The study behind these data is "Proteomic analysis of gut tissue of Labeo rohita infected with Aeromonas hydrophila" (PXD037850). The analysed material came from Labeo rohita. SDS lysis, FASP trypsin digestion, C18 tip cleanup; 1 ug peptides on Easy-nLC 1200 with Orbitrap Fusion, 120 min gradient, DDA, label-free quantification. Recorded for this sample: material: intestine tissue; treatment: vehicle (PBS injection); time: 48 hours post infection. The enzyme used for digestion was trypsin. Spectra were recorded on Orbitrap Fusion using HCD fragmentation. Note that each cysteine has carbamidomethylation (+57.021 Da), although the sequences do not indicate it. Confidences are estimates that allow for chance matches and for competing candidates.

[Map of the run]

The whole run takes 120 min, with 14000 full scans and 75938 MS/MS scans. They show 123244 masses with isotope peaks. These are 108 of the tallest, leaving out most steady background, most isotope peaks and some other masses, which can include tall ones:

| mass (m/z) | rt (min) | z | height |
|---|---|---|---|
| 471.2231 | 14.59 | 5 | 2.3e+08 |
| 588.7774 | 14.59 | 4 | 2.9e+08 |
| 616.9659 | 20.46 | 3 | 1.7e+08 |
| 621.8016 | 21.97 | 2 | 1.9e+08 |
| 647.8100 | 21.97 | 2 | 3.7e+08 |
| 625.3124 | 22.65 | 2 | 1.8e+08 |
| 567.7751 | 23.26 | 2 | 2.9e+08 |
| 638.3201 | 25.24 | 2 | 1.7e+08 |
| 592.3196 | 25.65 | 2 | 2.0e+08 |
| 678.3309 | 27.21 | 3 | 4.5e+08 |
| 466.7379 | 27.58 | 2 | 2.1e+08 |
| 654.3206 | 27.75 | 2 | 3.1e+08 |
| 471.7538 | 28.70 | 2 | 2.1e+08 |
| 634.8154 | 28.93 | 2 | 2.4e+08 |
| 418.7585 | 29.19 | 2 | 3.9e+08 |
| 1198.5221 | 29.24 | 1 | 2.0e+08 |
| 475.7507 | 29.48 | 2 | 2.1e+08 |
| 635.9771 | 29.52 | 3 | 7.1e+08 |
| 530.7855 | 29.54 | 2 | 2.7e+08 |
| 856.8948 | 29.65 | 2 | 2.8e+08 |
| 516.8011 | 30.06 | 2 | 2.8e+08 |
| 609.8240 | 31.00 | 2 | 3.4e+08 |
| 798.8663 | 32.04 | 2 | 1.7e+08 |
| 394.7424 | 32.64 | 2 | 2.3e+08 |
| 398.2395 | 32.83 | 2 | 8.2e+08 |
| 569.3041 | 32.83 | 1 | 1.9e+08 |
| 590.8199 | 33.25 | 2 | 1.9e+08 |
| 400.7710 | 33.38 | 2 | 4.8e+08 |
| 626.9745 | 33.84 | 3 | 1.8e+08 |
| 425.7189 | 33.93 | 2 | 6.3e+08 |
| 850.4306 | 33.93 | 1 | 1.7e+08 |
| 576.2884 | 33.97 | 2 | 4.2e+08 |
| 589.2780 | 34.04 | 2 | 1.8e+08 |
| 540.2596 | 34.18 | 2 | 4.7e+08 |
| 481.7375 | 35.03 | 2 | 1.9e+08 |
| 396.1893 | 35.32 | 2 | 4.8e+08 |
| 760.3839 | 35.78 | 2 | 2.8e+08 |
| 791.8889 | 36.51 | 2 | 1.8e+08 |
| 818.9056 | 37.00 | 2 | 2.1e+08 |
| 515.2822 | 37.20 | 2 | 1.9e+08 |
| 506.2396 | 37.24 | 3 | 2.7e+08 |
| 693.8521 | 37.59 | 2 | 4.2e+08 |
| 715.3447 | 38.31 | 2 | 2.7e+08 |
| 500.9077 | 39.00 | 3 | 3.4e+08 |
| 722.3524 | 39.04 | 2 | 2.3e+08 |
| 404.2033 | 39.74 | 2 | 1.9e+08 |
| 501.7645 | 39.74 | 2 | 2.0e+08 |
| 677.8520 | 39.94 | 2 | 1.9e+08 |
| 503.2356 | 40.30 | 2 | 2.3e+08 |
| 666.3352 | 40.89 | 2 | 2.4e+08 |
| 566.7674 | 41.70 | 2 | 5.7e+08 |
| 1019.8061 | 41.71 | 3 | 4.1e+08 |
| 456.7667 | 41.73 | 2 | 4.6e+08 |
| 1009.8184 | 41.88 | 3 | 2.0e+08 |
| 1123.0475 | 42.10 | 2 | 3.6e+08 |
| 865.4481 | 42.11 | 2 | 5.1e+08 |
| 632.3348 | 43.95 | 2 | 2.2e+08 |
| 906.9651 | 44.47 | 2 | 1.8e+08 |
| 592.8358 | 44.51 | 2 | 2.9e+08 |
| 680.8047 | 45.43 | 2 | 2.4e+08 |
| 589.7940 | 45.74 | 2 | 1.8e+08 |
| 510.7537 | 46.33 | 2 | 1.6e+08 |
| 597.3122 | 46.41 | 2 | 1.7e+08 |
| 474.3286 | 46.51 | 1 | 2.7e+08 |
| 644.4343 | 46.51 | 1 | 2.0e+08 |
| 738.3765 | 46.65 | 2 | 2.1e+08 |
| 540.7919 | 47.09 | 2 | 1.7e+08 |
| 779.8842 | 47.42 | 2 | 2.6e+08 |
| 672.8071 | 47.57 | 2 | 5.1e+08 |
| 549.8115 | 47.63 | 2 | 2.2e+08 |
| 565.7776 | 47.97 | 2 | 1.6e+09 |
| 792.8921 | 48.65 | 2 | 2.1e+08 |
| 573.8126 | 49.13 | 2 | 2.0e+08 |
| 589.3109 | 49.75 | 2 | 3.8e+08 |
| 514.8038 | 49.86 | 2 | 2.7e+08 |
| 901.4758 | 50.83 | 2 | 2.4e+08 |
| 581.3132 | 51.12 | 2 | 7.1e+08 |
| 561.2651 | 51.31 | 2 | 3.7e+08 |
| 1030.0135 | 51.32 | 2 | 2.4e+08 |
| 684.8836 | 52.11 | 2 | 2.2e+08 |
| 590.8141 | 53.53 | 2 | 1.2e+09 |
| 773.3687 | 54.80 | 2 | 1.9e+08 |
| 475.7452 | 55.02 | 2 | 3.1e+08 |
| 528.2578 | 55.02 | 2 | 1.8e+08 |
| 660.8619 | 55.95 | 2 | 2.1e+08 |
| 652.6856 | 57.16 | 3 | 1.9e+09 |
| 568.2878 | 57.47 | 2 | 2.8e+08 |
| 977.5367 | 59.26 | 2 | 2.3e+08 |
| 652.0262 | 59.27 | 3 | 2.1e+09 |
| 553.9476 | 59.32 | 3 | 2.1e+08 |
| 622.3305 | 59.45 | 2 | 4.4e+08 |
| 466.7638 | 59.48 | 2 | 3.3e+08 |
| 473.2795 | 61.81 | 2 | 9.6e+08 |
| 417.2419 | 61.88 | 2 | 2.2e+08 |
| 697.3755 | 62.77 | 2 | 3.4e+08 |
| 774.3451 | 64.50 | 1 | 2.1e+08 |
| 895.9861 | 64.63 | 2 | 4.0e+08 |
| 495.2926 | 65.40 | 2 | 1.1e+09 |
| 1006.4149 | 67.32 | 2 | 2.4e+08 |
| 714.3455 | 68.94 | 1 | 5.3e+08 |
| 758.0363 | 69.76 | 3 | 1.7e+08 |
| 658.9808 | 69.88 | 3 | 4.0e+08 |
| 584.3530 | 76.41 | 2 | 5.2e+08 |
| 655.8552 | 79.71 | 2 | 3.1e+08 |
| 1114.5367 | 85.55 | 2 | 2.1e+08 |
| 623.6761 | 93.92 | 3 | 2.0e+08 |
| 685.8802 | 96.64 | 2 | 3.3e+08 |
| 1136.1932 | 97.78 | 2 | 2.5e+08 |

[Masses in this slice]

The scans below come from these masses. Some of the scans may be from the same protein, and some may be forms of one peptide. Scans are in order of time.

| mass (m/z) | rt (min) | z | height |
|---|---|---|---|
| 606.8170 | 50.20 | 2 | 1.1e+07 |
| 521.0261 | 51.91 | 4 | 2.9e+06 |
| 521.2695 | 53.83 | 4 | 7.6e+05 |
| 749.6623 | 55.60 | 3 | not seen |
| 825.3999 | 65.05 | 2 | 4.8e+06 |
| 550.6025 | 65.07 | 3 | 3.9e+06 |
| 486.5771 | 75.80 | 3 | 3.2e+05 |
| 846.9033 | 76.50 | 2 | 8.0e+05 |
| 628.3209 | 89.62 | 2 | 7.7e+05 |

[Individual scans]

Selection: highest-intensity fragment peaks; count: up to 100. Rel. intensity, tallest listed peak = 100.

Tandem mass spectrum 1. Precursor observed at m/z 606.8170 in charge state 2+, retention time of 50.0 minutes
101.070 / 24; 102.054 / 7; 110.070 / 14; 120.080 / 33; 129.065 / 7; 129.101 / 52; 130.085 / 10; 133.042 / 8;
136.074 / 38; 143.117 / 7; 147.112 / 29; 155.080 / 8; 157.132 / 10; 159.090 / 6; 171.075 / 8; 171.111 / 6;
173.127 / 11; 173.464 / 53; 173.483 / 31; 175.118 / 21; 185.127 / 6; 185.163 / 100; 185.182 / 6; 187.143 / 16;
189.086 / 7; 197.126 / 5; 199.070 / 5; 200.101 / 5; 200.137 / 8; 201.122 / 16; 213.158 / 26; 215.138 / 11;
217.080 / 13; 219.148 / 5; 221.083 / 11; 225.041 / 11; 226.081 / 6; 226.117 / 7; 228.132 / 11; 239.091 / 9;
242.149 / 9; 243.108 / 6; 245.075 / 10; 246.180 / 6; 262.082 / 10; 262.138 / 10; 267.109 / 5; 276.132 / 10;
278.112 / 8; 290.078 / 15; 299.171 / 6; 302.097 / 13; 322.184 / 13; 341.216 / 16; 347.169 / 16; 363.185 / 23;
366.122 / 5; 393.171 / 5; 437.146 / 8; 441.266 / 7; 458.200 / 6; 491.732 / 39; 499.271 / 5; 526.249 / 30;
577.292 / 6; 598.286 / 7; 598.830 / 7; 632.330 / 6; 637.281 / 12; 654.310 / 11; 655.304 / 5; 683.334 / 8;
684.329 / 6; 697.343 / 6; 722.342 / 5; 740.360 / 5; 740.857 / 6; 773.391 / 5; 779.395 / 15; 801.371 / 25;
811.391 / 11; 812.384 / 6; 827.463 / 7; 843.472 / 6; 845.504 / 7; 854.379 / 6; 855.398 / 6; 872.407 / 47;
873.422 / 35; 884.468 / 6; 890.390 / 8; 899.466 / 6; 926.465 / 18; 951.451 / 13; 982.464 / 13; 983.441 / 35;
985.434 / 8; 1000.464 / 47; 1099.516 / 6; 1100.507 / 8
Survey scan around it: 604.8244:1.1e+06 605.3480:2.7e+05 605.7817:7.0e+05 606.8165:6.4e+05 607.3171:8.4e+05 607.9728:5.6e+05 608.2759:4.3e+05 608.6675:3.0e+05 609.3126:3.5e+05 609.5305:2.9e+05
Possible peptides:
* LVQAFQYTDK	99%
Ions assigned:
m/z 185.163: a2
m/z 129.101: y1-H2O
m/z 872.407: y7
m/z 1000.464: y8
m/z 491.732: y8-H2O++
m/z 136.074: imm Y
m/z 983.441: y8-NH3
m/z 120.080: imm F
m/z 526.249: y4
m/z 147.112: y1
m/z 213.158: b2
m/z 801.371: y6
m/z 101.070: imm Q
m/z 363.185: y3
m/z 347.169: internal-QAF
m/z 341.216: b3
m/z 982.464: y8-H2O
m/z 637.281: y5-NH3
m/z 654.310: y5
m/z 130.085: y1-NH3
m/z 262.138: y2
m/z 299.171: internal-VQA
m/z 393.171: internal-QYT

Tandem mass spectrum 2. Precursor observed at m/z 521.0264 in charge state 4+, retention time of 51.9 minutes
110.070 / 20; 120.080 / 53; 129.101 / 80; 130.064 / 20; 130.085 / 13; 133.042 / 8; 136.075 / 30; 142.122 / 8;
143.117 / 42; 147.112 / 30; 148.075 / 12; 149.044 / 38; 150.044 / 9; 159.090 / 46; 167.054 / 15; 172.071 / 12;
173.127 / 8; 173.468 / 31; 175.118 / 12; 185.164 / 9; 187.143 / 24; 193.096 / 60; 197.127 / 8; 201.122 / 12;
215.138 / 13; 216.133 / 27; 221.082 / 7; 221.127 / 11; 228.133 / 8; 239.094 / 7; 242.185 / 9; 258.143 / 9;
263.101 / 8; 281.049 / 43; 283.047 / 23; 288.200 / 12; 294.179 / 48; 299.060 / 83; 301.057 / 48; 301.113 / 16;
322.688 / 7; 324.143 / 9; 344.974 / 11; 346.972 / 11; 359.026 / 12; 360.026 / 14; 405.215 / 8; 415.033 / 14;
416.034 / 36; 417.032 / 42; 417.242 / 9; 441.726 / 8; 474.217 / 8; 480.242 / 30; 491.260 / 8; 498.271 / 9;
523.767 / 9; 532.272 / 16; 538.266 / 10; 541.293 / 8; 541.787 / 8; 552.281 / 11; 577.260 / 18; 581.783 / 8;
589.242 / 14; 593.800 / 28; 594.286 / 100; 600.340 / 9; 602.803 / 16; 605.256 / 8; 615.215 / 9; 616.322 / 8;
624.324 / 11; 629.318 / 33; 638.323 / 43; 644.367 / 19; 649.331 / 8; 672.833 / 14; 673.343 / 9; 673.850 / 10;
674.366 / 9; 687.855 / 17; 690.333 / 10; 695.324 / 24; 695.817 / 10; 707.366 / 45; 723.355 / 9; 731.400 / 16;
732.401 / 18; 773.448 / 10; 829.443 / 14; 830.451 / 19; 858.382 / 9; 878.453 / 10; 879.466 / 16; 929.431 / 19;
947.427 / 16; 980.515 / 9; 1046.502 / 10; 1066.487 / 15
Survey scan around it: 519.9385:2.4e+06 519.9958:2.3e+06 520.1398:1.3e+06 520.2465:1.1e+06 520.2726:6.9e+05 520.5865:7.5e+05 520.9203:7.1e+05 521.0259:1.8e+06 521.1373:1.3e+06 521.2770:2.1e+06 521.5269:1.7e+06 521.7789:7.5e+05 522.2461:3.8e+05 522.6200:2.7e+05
Possible peptides:
* ISKPAPHWEGTAVINGEFK	99%
Ions assigned:
m/z 594.286: y5
m/z 129.101: y1-H2O
m/z 120.080: imm F
m/z 294.179: y2
m/z 159.090: imm W
m/z 707.366: y6
m/z 638.323: b12++
m/z 629.318: b12-H2O++
m/z 147.112: y1
m/z 480.242: y4
m/z 593.800: b11-H2O++
m/z 110.070: imm H
m/z 577.260: y5-NH3
m/z 687.855: b13++
m/z 301.113: internal-NGE
m/z 602.803: b11++
m/z 130.085: y1-NH3
m/z 201.122: b2
m/z 552.281: b10++
m/z 690.333: y6-NH3
m/z 523.767: b9++
m/z 405.215: y3-H2O
m/z 173.127: a2

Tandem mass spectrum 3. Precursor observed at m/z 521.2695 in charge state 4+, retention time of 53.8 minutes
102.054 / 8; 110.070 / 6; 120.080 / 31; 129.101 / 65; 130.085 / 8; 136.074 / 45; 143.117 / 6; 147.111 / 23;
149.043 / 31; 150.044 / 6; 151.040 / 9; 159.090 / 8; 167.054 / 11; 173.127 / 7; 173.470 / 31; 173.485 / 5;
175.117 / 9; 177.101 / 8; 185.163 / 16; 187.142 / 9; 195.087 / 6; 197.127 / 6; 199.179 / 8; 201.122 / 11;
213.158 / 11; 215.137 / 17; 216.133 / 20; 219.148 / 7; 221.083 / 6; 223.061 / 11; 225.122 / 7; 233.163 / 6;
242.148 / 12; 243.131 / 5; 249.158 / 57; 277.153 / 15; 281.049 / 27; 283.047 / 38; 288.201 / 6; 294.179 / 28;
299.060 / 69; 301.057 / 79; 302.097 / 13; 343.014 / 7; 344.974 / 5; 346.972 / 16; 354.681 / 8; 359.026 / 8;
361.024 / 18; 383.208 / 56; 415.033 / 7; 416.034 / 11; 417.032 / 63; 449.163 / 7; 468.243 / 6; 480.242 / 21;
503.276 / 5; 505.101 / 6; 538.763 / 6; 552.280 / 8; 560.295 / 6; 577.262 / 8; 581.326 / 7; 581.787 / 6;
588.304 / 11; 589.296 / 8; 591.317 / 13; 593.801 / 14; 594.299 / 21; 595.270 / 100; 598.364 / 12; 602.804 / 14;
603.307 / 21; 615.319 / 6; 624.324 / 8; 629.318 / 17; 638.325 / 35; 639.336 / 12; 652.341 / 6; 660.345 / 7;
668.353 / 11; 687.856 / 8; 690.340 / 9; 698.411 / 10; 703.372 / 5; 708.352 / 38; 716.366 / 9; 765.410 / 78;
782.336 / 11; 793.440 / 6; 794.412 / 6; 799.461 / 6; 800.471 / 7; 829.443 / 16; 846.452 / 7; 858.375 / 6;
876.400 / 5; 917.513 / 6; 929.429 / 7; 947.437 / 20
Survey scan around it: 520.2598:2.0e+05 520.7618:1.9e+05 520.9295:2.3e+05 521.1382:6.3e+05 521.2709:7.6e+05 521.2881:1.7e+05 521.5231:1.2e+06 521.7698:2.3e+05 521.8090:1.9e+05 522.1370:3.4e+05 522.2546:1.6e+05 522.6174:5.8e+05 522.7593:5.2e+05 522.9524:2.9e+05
Relative to scan 2, the neutral mass is about 0.97 Da heavier. Recurring here: scan 2's b2, b10++, b11++, b12++, b13++, y1, y2 and y4. Shifted by that mass: that scan's y5 to 595.270, y6 to 708.352.
Possible peptides:
* ISKPAPHWEGTAVIN(+0.98)GEFK	90%
Ions assigned:
m/z 595.270: y5
m/z 129.101: y1-H2O
m/z 249.158: b5++
m/z 708.352: y6
m/z 638.325: b12++
m/z 120.080: imm F
m/z 294.179: y2
m/z 147.111: y1
m/z 594.299: b11-NH3++
m/z 480.242: y4
m/z 629.318: b12-H2O++
m/z 277.153: y2-NH3
m/z 602.804: b11++
m/z 593.801: b11-H2O++
m/z 302.097: internal-N(+0.98)GE
m/z 201.122: b2
m/z 690.340: y6-H2O
m/z 159.090: imm W
m/z 577.262: y5-H2O
m/z 354.681: y6++
m/z 687.856: b13++
m/z 130.085: y1-NH3
m/z 552.280: b10++
m/z 102.054: imm E
m/z 173.127: a2
m/z 449.163: internal-N(+0.98)GEF
m/z 110.070: imm H

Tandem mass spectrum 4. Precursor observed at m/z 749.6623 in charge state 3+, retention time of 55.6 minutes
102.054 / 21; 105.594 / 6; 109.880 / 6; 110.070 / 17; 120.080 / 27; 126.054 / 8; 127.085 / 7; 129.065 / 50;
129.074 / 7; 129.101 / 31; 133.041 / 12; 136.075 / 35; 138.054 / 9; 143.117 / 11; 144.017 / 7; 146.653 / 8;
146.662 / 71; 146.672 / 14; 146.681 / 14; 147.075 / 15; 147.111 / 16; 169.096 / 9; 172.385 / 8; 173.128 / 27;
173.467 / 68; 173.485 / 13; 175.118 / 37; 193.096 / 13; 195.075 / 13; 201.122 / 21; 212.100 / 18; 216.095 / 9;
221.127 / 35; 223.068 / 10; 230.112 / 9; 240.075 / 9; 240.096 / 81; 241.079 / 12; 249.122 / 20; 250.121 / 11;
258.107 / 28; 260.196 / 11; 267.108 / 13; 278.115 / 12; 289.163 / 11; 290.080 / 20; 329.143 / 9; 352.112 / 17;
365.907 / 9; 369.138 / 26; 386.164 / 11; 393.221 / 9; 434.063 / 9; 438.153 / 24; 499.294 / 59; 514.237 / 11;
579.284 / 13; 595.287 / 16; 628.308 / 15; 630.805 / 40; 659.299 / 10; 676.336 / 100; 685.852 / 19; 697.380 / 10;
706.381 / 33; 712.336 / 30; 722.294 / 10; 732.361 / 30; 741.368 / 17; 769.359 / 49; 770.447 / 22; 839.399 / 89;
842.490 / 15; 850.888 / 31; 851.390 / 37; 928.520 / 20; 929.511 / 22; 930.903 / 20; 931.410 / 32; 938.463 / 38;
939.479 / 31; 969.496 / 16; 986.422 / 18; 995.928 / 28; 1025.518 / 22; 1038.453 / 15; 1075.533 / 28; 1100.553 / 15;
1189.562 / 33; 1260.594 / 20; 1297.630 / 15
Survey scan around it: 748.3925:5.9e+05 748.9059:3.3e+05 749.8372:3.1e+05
Possible peptides:
* EQECYNYAGGHVYPGEAFR	90%
Ions assigned:
m/z 676.336: y6
m/z 839.399: y7
m/z 240.096: b2-H2O
m/z 129.065: internal-AG
m/z 769.359: y14++
m/z 630.805: y12++
m/z 938.463: y8
m/z 175.118: y1
m/z 851.390: y15++ isotope
m/z 136.075: imm Y
m/z 1189.562: y11
m/z 931.410: y16++ isotope
m/z 850.888: y15++
m/z 712.336: y13++
m/z 1075.533: y9
m/z 258.107: b2
m/z 120.080: imm F
m/z 369.138: b3-H2O
m/z 102.054: a1
m/z 290.080: internal-EC
m/z 930.903: y16++
m/z 1260.594: y12
m/z 986.422: y17-H2O++
m/z 110.070: imm H
m/z 595.287: y11++
m/z 579.284: y5
m/z 241.079: b2-NH3
m/z 133.041: imm C(cam)
m/z 393.221: y3
m/z 230.112: a2

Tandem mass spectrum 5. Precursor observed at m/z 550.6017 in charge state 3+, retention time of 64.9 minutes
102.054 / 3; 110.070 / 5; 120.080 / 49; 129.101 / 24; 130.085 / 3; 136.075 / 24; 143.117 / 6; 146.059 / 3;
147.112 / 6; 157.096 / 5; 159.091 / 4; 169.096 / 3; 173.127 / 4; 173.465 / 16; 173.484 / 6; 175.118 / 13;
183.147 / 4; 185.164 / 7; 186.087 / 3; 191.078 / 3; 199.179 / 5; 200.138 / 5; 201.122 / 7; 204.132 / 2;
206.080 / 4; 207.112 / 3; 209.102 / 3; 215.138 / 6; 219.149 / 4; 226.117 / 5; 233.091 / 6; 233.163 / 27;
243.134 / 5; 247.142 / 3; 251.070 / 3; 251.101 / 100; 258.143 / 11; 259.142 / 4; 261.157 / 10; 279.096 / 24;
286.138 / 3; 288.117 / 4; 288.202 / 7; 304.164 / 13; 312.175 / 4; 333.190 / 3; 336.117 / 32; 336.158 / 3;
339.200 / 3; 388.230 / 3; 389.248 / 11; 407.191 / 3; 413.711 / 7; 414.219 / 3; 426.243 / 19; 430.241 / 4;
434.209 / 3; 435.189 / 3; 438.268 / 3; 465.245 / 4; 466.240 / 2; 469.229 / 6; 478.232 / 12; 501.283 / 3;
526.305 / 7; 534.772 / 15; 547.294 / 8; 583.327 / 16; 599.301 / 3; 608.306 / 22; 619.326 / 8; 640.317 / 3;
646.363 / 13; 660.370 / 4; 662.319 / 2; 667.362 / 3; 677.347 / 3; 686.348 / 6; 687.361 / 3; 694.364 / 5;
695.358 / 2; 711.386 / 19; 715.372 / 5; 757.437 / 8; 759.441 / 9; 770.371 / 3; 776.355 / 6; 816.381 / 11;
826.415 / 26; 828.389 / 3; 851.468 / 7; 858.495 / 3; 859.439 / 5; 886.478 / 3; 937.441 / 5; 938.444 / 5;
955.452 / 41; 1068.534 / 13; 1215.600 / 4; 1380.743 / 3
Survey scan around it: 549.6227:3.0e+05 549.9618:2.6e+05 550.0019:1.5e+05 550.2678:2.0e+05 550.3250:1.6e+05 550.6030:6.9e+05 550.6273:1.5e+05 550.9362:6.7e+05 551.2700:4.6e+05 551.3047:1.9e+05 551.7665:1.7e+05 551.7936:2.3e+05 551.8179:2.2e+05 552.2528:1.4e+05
Possible peptides:
* DYGVFLEDQGHTLR	99%
Ions assigned:
m/z 251.101: a2
m/z 120.080: imm F
m/z 955.452: y8
m/z 336.117: b3
m/z 233.163: internal-FL-CO
m/z 826.415: y7
m/z 136.075: imm Y
m/z 279.096: b2
m/z 129.101: internal-GV-CO
m/z 608.306: y10++
m/z 711.386: y6
m/z 583.327: y5
m/z 534.772: y9++
m/z 1068.534: y9
m/z 175.118: y1
m/z 304.164: internal-GVF
m/z 478.232: y8++
m/z 389.248: y3
m/z 261.157: internal-FL
m/z 413.711: y7++
m/z 526.305: y4
m/z 288.202: y2
m/z 215.138: internal-TL
m/z 686.348: y12++
m/z 469.229: y8-H2O++
m/z 157.096: internal-GV
m/z 938.444: y8-H2O isotope
m/z 694.364: y6-NH3
m/z 243.134: internal-LE
m/z 110.070: imm H
m/z 937.441: y8-H2O
m/z 219.149: internal-VF-CO
m/z 1215.600: y10
m/z 599.301: y10-H2O++
m/z 247.142: internal-VF
m/z 407.191: a4
m/z 102.054: imm E
m/z 186.087: internal-QG
m/z 677.347: y12-H2O++
m/z 435.189: b4

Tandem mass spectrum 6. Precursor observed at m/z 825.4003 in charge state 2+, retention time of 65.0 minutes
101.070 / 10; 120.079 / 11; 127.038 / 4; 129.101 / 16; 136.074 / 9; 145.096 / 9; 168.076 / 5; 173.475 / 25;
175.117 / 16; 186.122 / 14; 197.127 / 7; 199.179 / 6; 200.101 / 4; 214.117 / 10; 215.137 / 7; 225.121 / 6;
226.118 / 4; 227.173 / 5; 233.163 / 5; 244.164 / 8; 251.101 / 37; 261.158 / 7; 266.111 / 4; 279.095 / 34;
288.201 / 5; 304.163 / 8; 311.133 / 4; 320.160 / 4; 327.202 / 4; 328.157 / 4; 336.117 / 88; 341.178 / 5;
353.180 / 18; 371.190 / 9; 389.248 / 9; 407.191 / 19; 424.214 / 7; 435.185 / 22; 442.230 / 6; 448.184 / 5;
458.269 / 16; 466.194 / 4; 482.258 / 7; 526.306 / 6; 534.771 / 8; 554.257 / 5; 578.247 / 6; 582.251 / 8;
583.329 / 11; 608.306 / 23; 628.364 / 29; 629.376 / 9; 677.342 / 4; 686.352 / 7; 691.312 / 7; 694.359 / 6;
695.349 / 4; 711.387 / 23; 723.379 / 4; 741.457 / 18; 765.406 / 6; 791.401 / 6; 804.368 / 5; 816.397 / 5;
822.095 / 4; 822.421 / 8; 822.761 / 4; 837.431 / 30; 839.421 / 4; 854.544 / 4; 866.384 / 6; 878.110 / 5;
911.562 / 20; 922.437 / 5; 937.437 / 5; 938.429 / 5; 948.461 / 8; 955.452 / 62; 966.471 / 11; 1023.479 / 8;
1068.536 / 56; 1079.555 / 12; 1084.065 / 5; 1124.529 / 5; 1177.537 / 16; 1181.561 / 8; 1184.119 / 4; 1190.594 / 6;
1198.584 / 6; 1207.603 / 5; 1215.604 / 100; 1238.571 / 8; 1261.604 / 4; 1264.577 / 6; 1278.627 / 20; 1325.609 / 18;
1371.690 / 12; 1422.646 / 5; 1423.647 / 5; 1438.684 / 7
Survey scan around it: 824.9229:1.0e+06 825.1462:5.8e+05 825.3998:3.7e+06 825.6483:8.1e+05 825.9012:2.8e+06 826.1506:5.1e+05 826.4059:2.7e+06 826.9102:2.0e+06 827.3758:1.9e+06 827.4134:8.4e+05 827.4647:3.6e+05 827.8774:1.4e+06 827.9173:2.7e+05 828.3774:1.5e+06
The same neutral mass as scan 5, at another charge and at about the same time. The peaks in common include scan 5's y5, y6, y8, y9, y9++, y10, y10++ and y12++.
Possible peptides:
* DYGVFLEDQGHTLR	99%
Ions assigned:
m/z 1215.604: y10
m/z 336.117: b3
m/z 955.452: y8
m/z 1068.536: y9
m/z 251.101: a2
m/z 279.095: b2
m/z 711.387: y6
m/z 608.306: y10++
m/z 435.185: b4
m/z 407.191: a4
m/z 175.117: y1
m/z 1371.690: y12
m/z 583.329: y5
m/z 120.079: imm F
m/z 101.070: imm Q
m/z 136.074: imm Y
m/z 389.248: y3
m/z 582.251: b5
m/z 304.163: internal-GVF
m/z 534.771: y9++
m/z 215.137: internal-TL
m/z 686.352: y12++
m/z 261.158: internal-FL
m/z 197.127: internal-TL-H2O
m/z 1198.584: y10-NH3
m/z 694.359: y6-NH3
m/z 526.306: y4
m/z 288.201: y2
m/z 233.163: internal-FL-CO
m/z 554.257: a5
m/z 938.429: y8-NH3
m/z 816.397: prec-H2O++
m/z 937.437: y8-H2O
m/z 677.342: y12-H2O++
m/z 320.160: internal-YGV

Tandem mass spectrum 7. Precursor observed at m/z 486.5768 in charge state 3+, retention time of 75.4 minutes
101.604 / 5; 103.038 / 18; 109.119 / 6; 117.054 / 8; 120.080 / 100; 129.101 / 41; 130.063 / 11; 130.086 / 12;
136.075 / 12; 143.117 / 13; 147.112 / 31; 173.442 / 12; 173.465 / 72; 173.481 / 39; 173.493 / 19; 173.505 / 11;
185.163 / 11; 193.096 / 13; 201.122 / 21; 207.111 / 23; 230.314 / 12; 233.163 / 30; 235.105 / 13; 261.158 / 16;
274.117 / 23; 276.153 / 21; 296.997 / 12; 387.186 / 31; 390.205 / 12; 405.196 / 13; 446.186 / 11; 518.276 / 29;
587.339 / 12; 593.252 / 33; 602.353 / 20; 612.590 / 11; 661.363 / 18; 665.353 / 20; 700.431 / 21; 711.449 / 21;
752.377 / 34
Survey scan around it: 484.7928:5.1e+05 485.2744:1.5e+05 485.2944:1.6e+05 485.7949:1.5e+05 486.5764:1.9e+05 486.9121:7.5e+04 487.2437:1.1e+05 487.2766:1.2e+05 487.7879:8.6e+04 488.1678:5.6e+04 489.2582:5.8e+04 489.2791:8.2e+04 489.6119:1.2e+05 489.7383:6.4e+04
Possible peptides:
* SKDDFLSFIEEK	99%
Ions assigned:
m/z 120.080: imm F
m/z 129.101: y1-H2O
m/z 752.377: y6
m/z 593.252: b5
m/z 387.186: y3-H2O
m/z 147.112: y1
m/z 518.276: y4
m/z 276.153: y2
m/z 405.196: y3
m/z 130.086: y1-NH3
m/z 446.186: b4

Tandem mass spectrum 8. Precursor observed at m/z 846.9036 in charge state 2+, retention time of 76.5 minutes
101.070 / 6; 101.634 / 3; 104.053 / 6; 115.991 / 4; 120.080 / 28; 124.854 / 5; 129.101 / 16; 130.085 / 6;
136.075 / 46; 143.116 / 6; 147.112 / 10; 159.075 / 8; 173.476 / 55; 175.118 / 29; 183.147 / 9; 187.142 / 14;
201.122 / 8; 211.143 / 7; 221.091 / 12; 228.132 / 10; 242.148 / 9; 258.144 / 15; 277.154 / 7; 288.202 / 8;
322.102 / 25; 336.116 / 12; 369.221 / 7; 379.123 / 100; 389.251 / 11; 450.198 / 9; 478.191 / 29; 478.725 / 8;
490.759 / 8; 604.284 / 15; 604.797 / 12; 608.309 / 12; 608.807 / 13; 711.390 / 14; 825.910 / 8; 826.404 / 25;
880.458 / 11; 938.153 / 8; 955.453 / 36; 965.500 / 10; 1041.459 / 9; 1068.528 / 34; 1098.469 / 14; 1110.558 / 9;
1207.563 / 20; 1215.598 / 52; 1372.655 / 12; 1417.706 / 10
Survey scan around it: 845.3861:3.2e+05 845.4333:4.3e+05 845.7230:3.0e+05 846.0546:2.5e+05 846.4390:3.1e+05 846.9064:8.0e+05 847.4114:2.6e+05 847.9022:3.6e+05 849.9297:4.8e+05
Against scan 6, this peptide measures about 43.01 Da heavier. The peaks in common include that scan's y1, y2, y3, y6, y8, y9, y10 and y10++. Moved by the same mass: that scan's b2 to 322.102, b3 to 379.123, b4 to 478.191.
Possible peptides:
* (+43.01)-DYGVFLEDQGHTLR	80%
* another sequence or form	20%
Ions assigned:
m/z 379.123: b3
m/z 1215.598: y10
m/z 136.075: imm Y
m/z 955.453: y8
m/z 1068.528: y9
m/z 478.191: b4
m/z 175.118: y1
m/z 120.080: imm F
m/z 322.102: b2
m/z 826.404: y7
m/z 711.390: y6
m/z 608.807: y10++ isotope
m/z 221.091: internal-YG
m/z 608.309: y10++
m/z 389.251: y3
m/z 450.198: a4
m/z 288.202: y2
m/z 101.070: imm Q

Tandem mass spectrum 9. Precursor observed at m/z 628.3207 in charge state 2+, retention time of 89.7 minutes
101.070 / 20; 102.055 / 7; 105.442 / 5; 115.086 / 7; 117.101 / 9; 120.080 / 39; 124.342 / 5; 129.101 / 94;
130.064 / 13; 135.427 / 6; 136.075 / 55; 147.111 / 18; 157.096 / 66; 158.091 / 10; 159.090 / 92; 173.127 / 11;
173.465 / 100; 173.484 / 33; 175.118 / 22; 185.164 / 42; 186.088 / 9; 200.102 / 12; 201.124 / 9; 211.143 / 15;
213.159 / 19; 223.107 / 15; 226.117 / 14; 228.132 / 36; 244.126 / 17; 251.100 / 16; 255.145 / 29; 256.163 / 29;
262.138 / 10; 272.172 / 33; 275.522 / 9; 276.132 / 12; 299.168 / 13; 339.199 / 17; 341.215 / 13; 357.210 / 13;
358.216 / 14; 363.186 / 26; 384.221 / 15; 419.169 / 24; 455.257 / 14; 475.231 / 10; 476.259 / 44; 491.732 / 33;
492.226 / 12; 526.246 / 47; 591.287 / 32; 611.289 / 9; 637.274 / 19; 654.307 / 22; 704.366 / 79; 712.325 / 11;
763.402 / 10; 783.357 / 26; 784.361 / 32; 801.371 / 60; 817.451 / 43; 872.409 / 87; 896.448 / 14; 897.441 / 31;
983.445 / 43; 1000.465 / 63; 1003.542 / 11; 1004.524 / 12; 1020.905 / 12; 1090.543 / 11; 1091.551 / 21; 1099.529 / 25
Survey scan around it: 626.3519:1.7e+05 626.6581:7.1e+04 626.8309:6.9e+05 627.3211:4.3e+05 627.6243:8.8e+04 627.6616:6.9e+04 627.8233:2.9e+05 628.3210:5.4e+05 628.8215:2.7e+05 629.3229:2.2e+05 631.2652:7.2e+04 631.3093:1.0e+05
Against scan 1, this peptide measures about 43.01 Da heavier. Recurring here: scan 1's y1, y2, y3, y4, y5, y6, y7 and y8. Shifted by that mass: scan 1's b2 to 256.163, b3 to 384.221.
Possible peptides:
* (+43.01)-LVQAFQYTDK	90%
Ions assigned:
m/z 129.101: a1
m/z 872.409: y7
m/z 157.096: b1
m/z 1000.465: y8
m/z 801.371: y6
m/z 136.075: imm Y
m/z 526.246: y4
m/z 983.445: y8-NH3
m/z 120.080: imm F
m/z 228.132: internal-VQ
m/z 491.732: y8-H2O++
m/z 256.163: b2
m/z 363.186: y3
m/z 783.357: y6-H2O
m/z 1099.529: y9
m/z 654.307: y5
m/z 101.070: imm Q
m/z 637.274: y5-NH3
m/z 147.111: y1
m/z 244.126: y2-H2O
m/z 384.221: b3
m/z 455.257: b4
m/z 299.168: internal-VQA
m/z 200.102: internal-QA
m/z 276.132: internal-FQ
m/z 492.226: y8-NH3++
m/z 262.138: y2

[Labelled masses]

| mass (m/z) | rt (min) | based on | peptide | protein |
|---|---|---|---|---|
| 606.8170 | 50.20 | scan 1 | LVQAFQYTDK | thioredoxin-dependent peroxiredoxin (A0A498L8V5) |
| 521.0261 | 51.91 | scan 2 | ISKPAPHWEGTAVINGEFK | thioredoxin-dependent peroxiredoxin (A0A498L8V5) |
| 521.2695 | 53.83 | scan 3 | ISKPAPHWEGTAVIN(+0.98)GEFK | thioredoxin-dependent peroxiredoxin (A0A498L8V5) |
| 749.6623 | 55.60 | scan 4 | EQECYNYAGGHVYPGEAFR | thioredoxin-dependent peroxiredoxin (A0A498L8V5) |
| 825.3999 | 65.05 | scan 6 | DYGVFLEDQGHTLR | thioredoxin-dependent peroxiredoxin (A0A498L8V5) |
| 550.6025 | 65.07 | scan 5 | DYGVFLEDQGHTLR | thioredoxin-dependent peroxiredoxin (A0A498L8V5) |
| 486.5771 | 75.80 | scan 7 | SKDDFLSFIEEK | Thioredoxin-related transmembrane protein 1 (A0A498LS50) |
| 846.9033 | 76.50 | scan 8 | (+43.01)-DYGVFLEDQGHTLR (uncertain) | thioredoxin-dependent peroxiredoxin (A0A498L8V5), if the peptide is right |
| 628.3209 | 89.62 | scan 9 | (+43.01)-LVQAFQYTDK | thioredoxin-dependent peroxiredoxin (A0A498L8V5) |

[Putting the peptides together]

- Scans 1, 2, 3, 4, 5, 6 and 9: 4 peptides of thioredoxin-dependent peroxiredoxin (ROHU_009509, A0A498L8V5). These scans cover residues 37-55, 70-88, 176-189 and 220-229 of its 260 residues. Scan 8 may belong here too.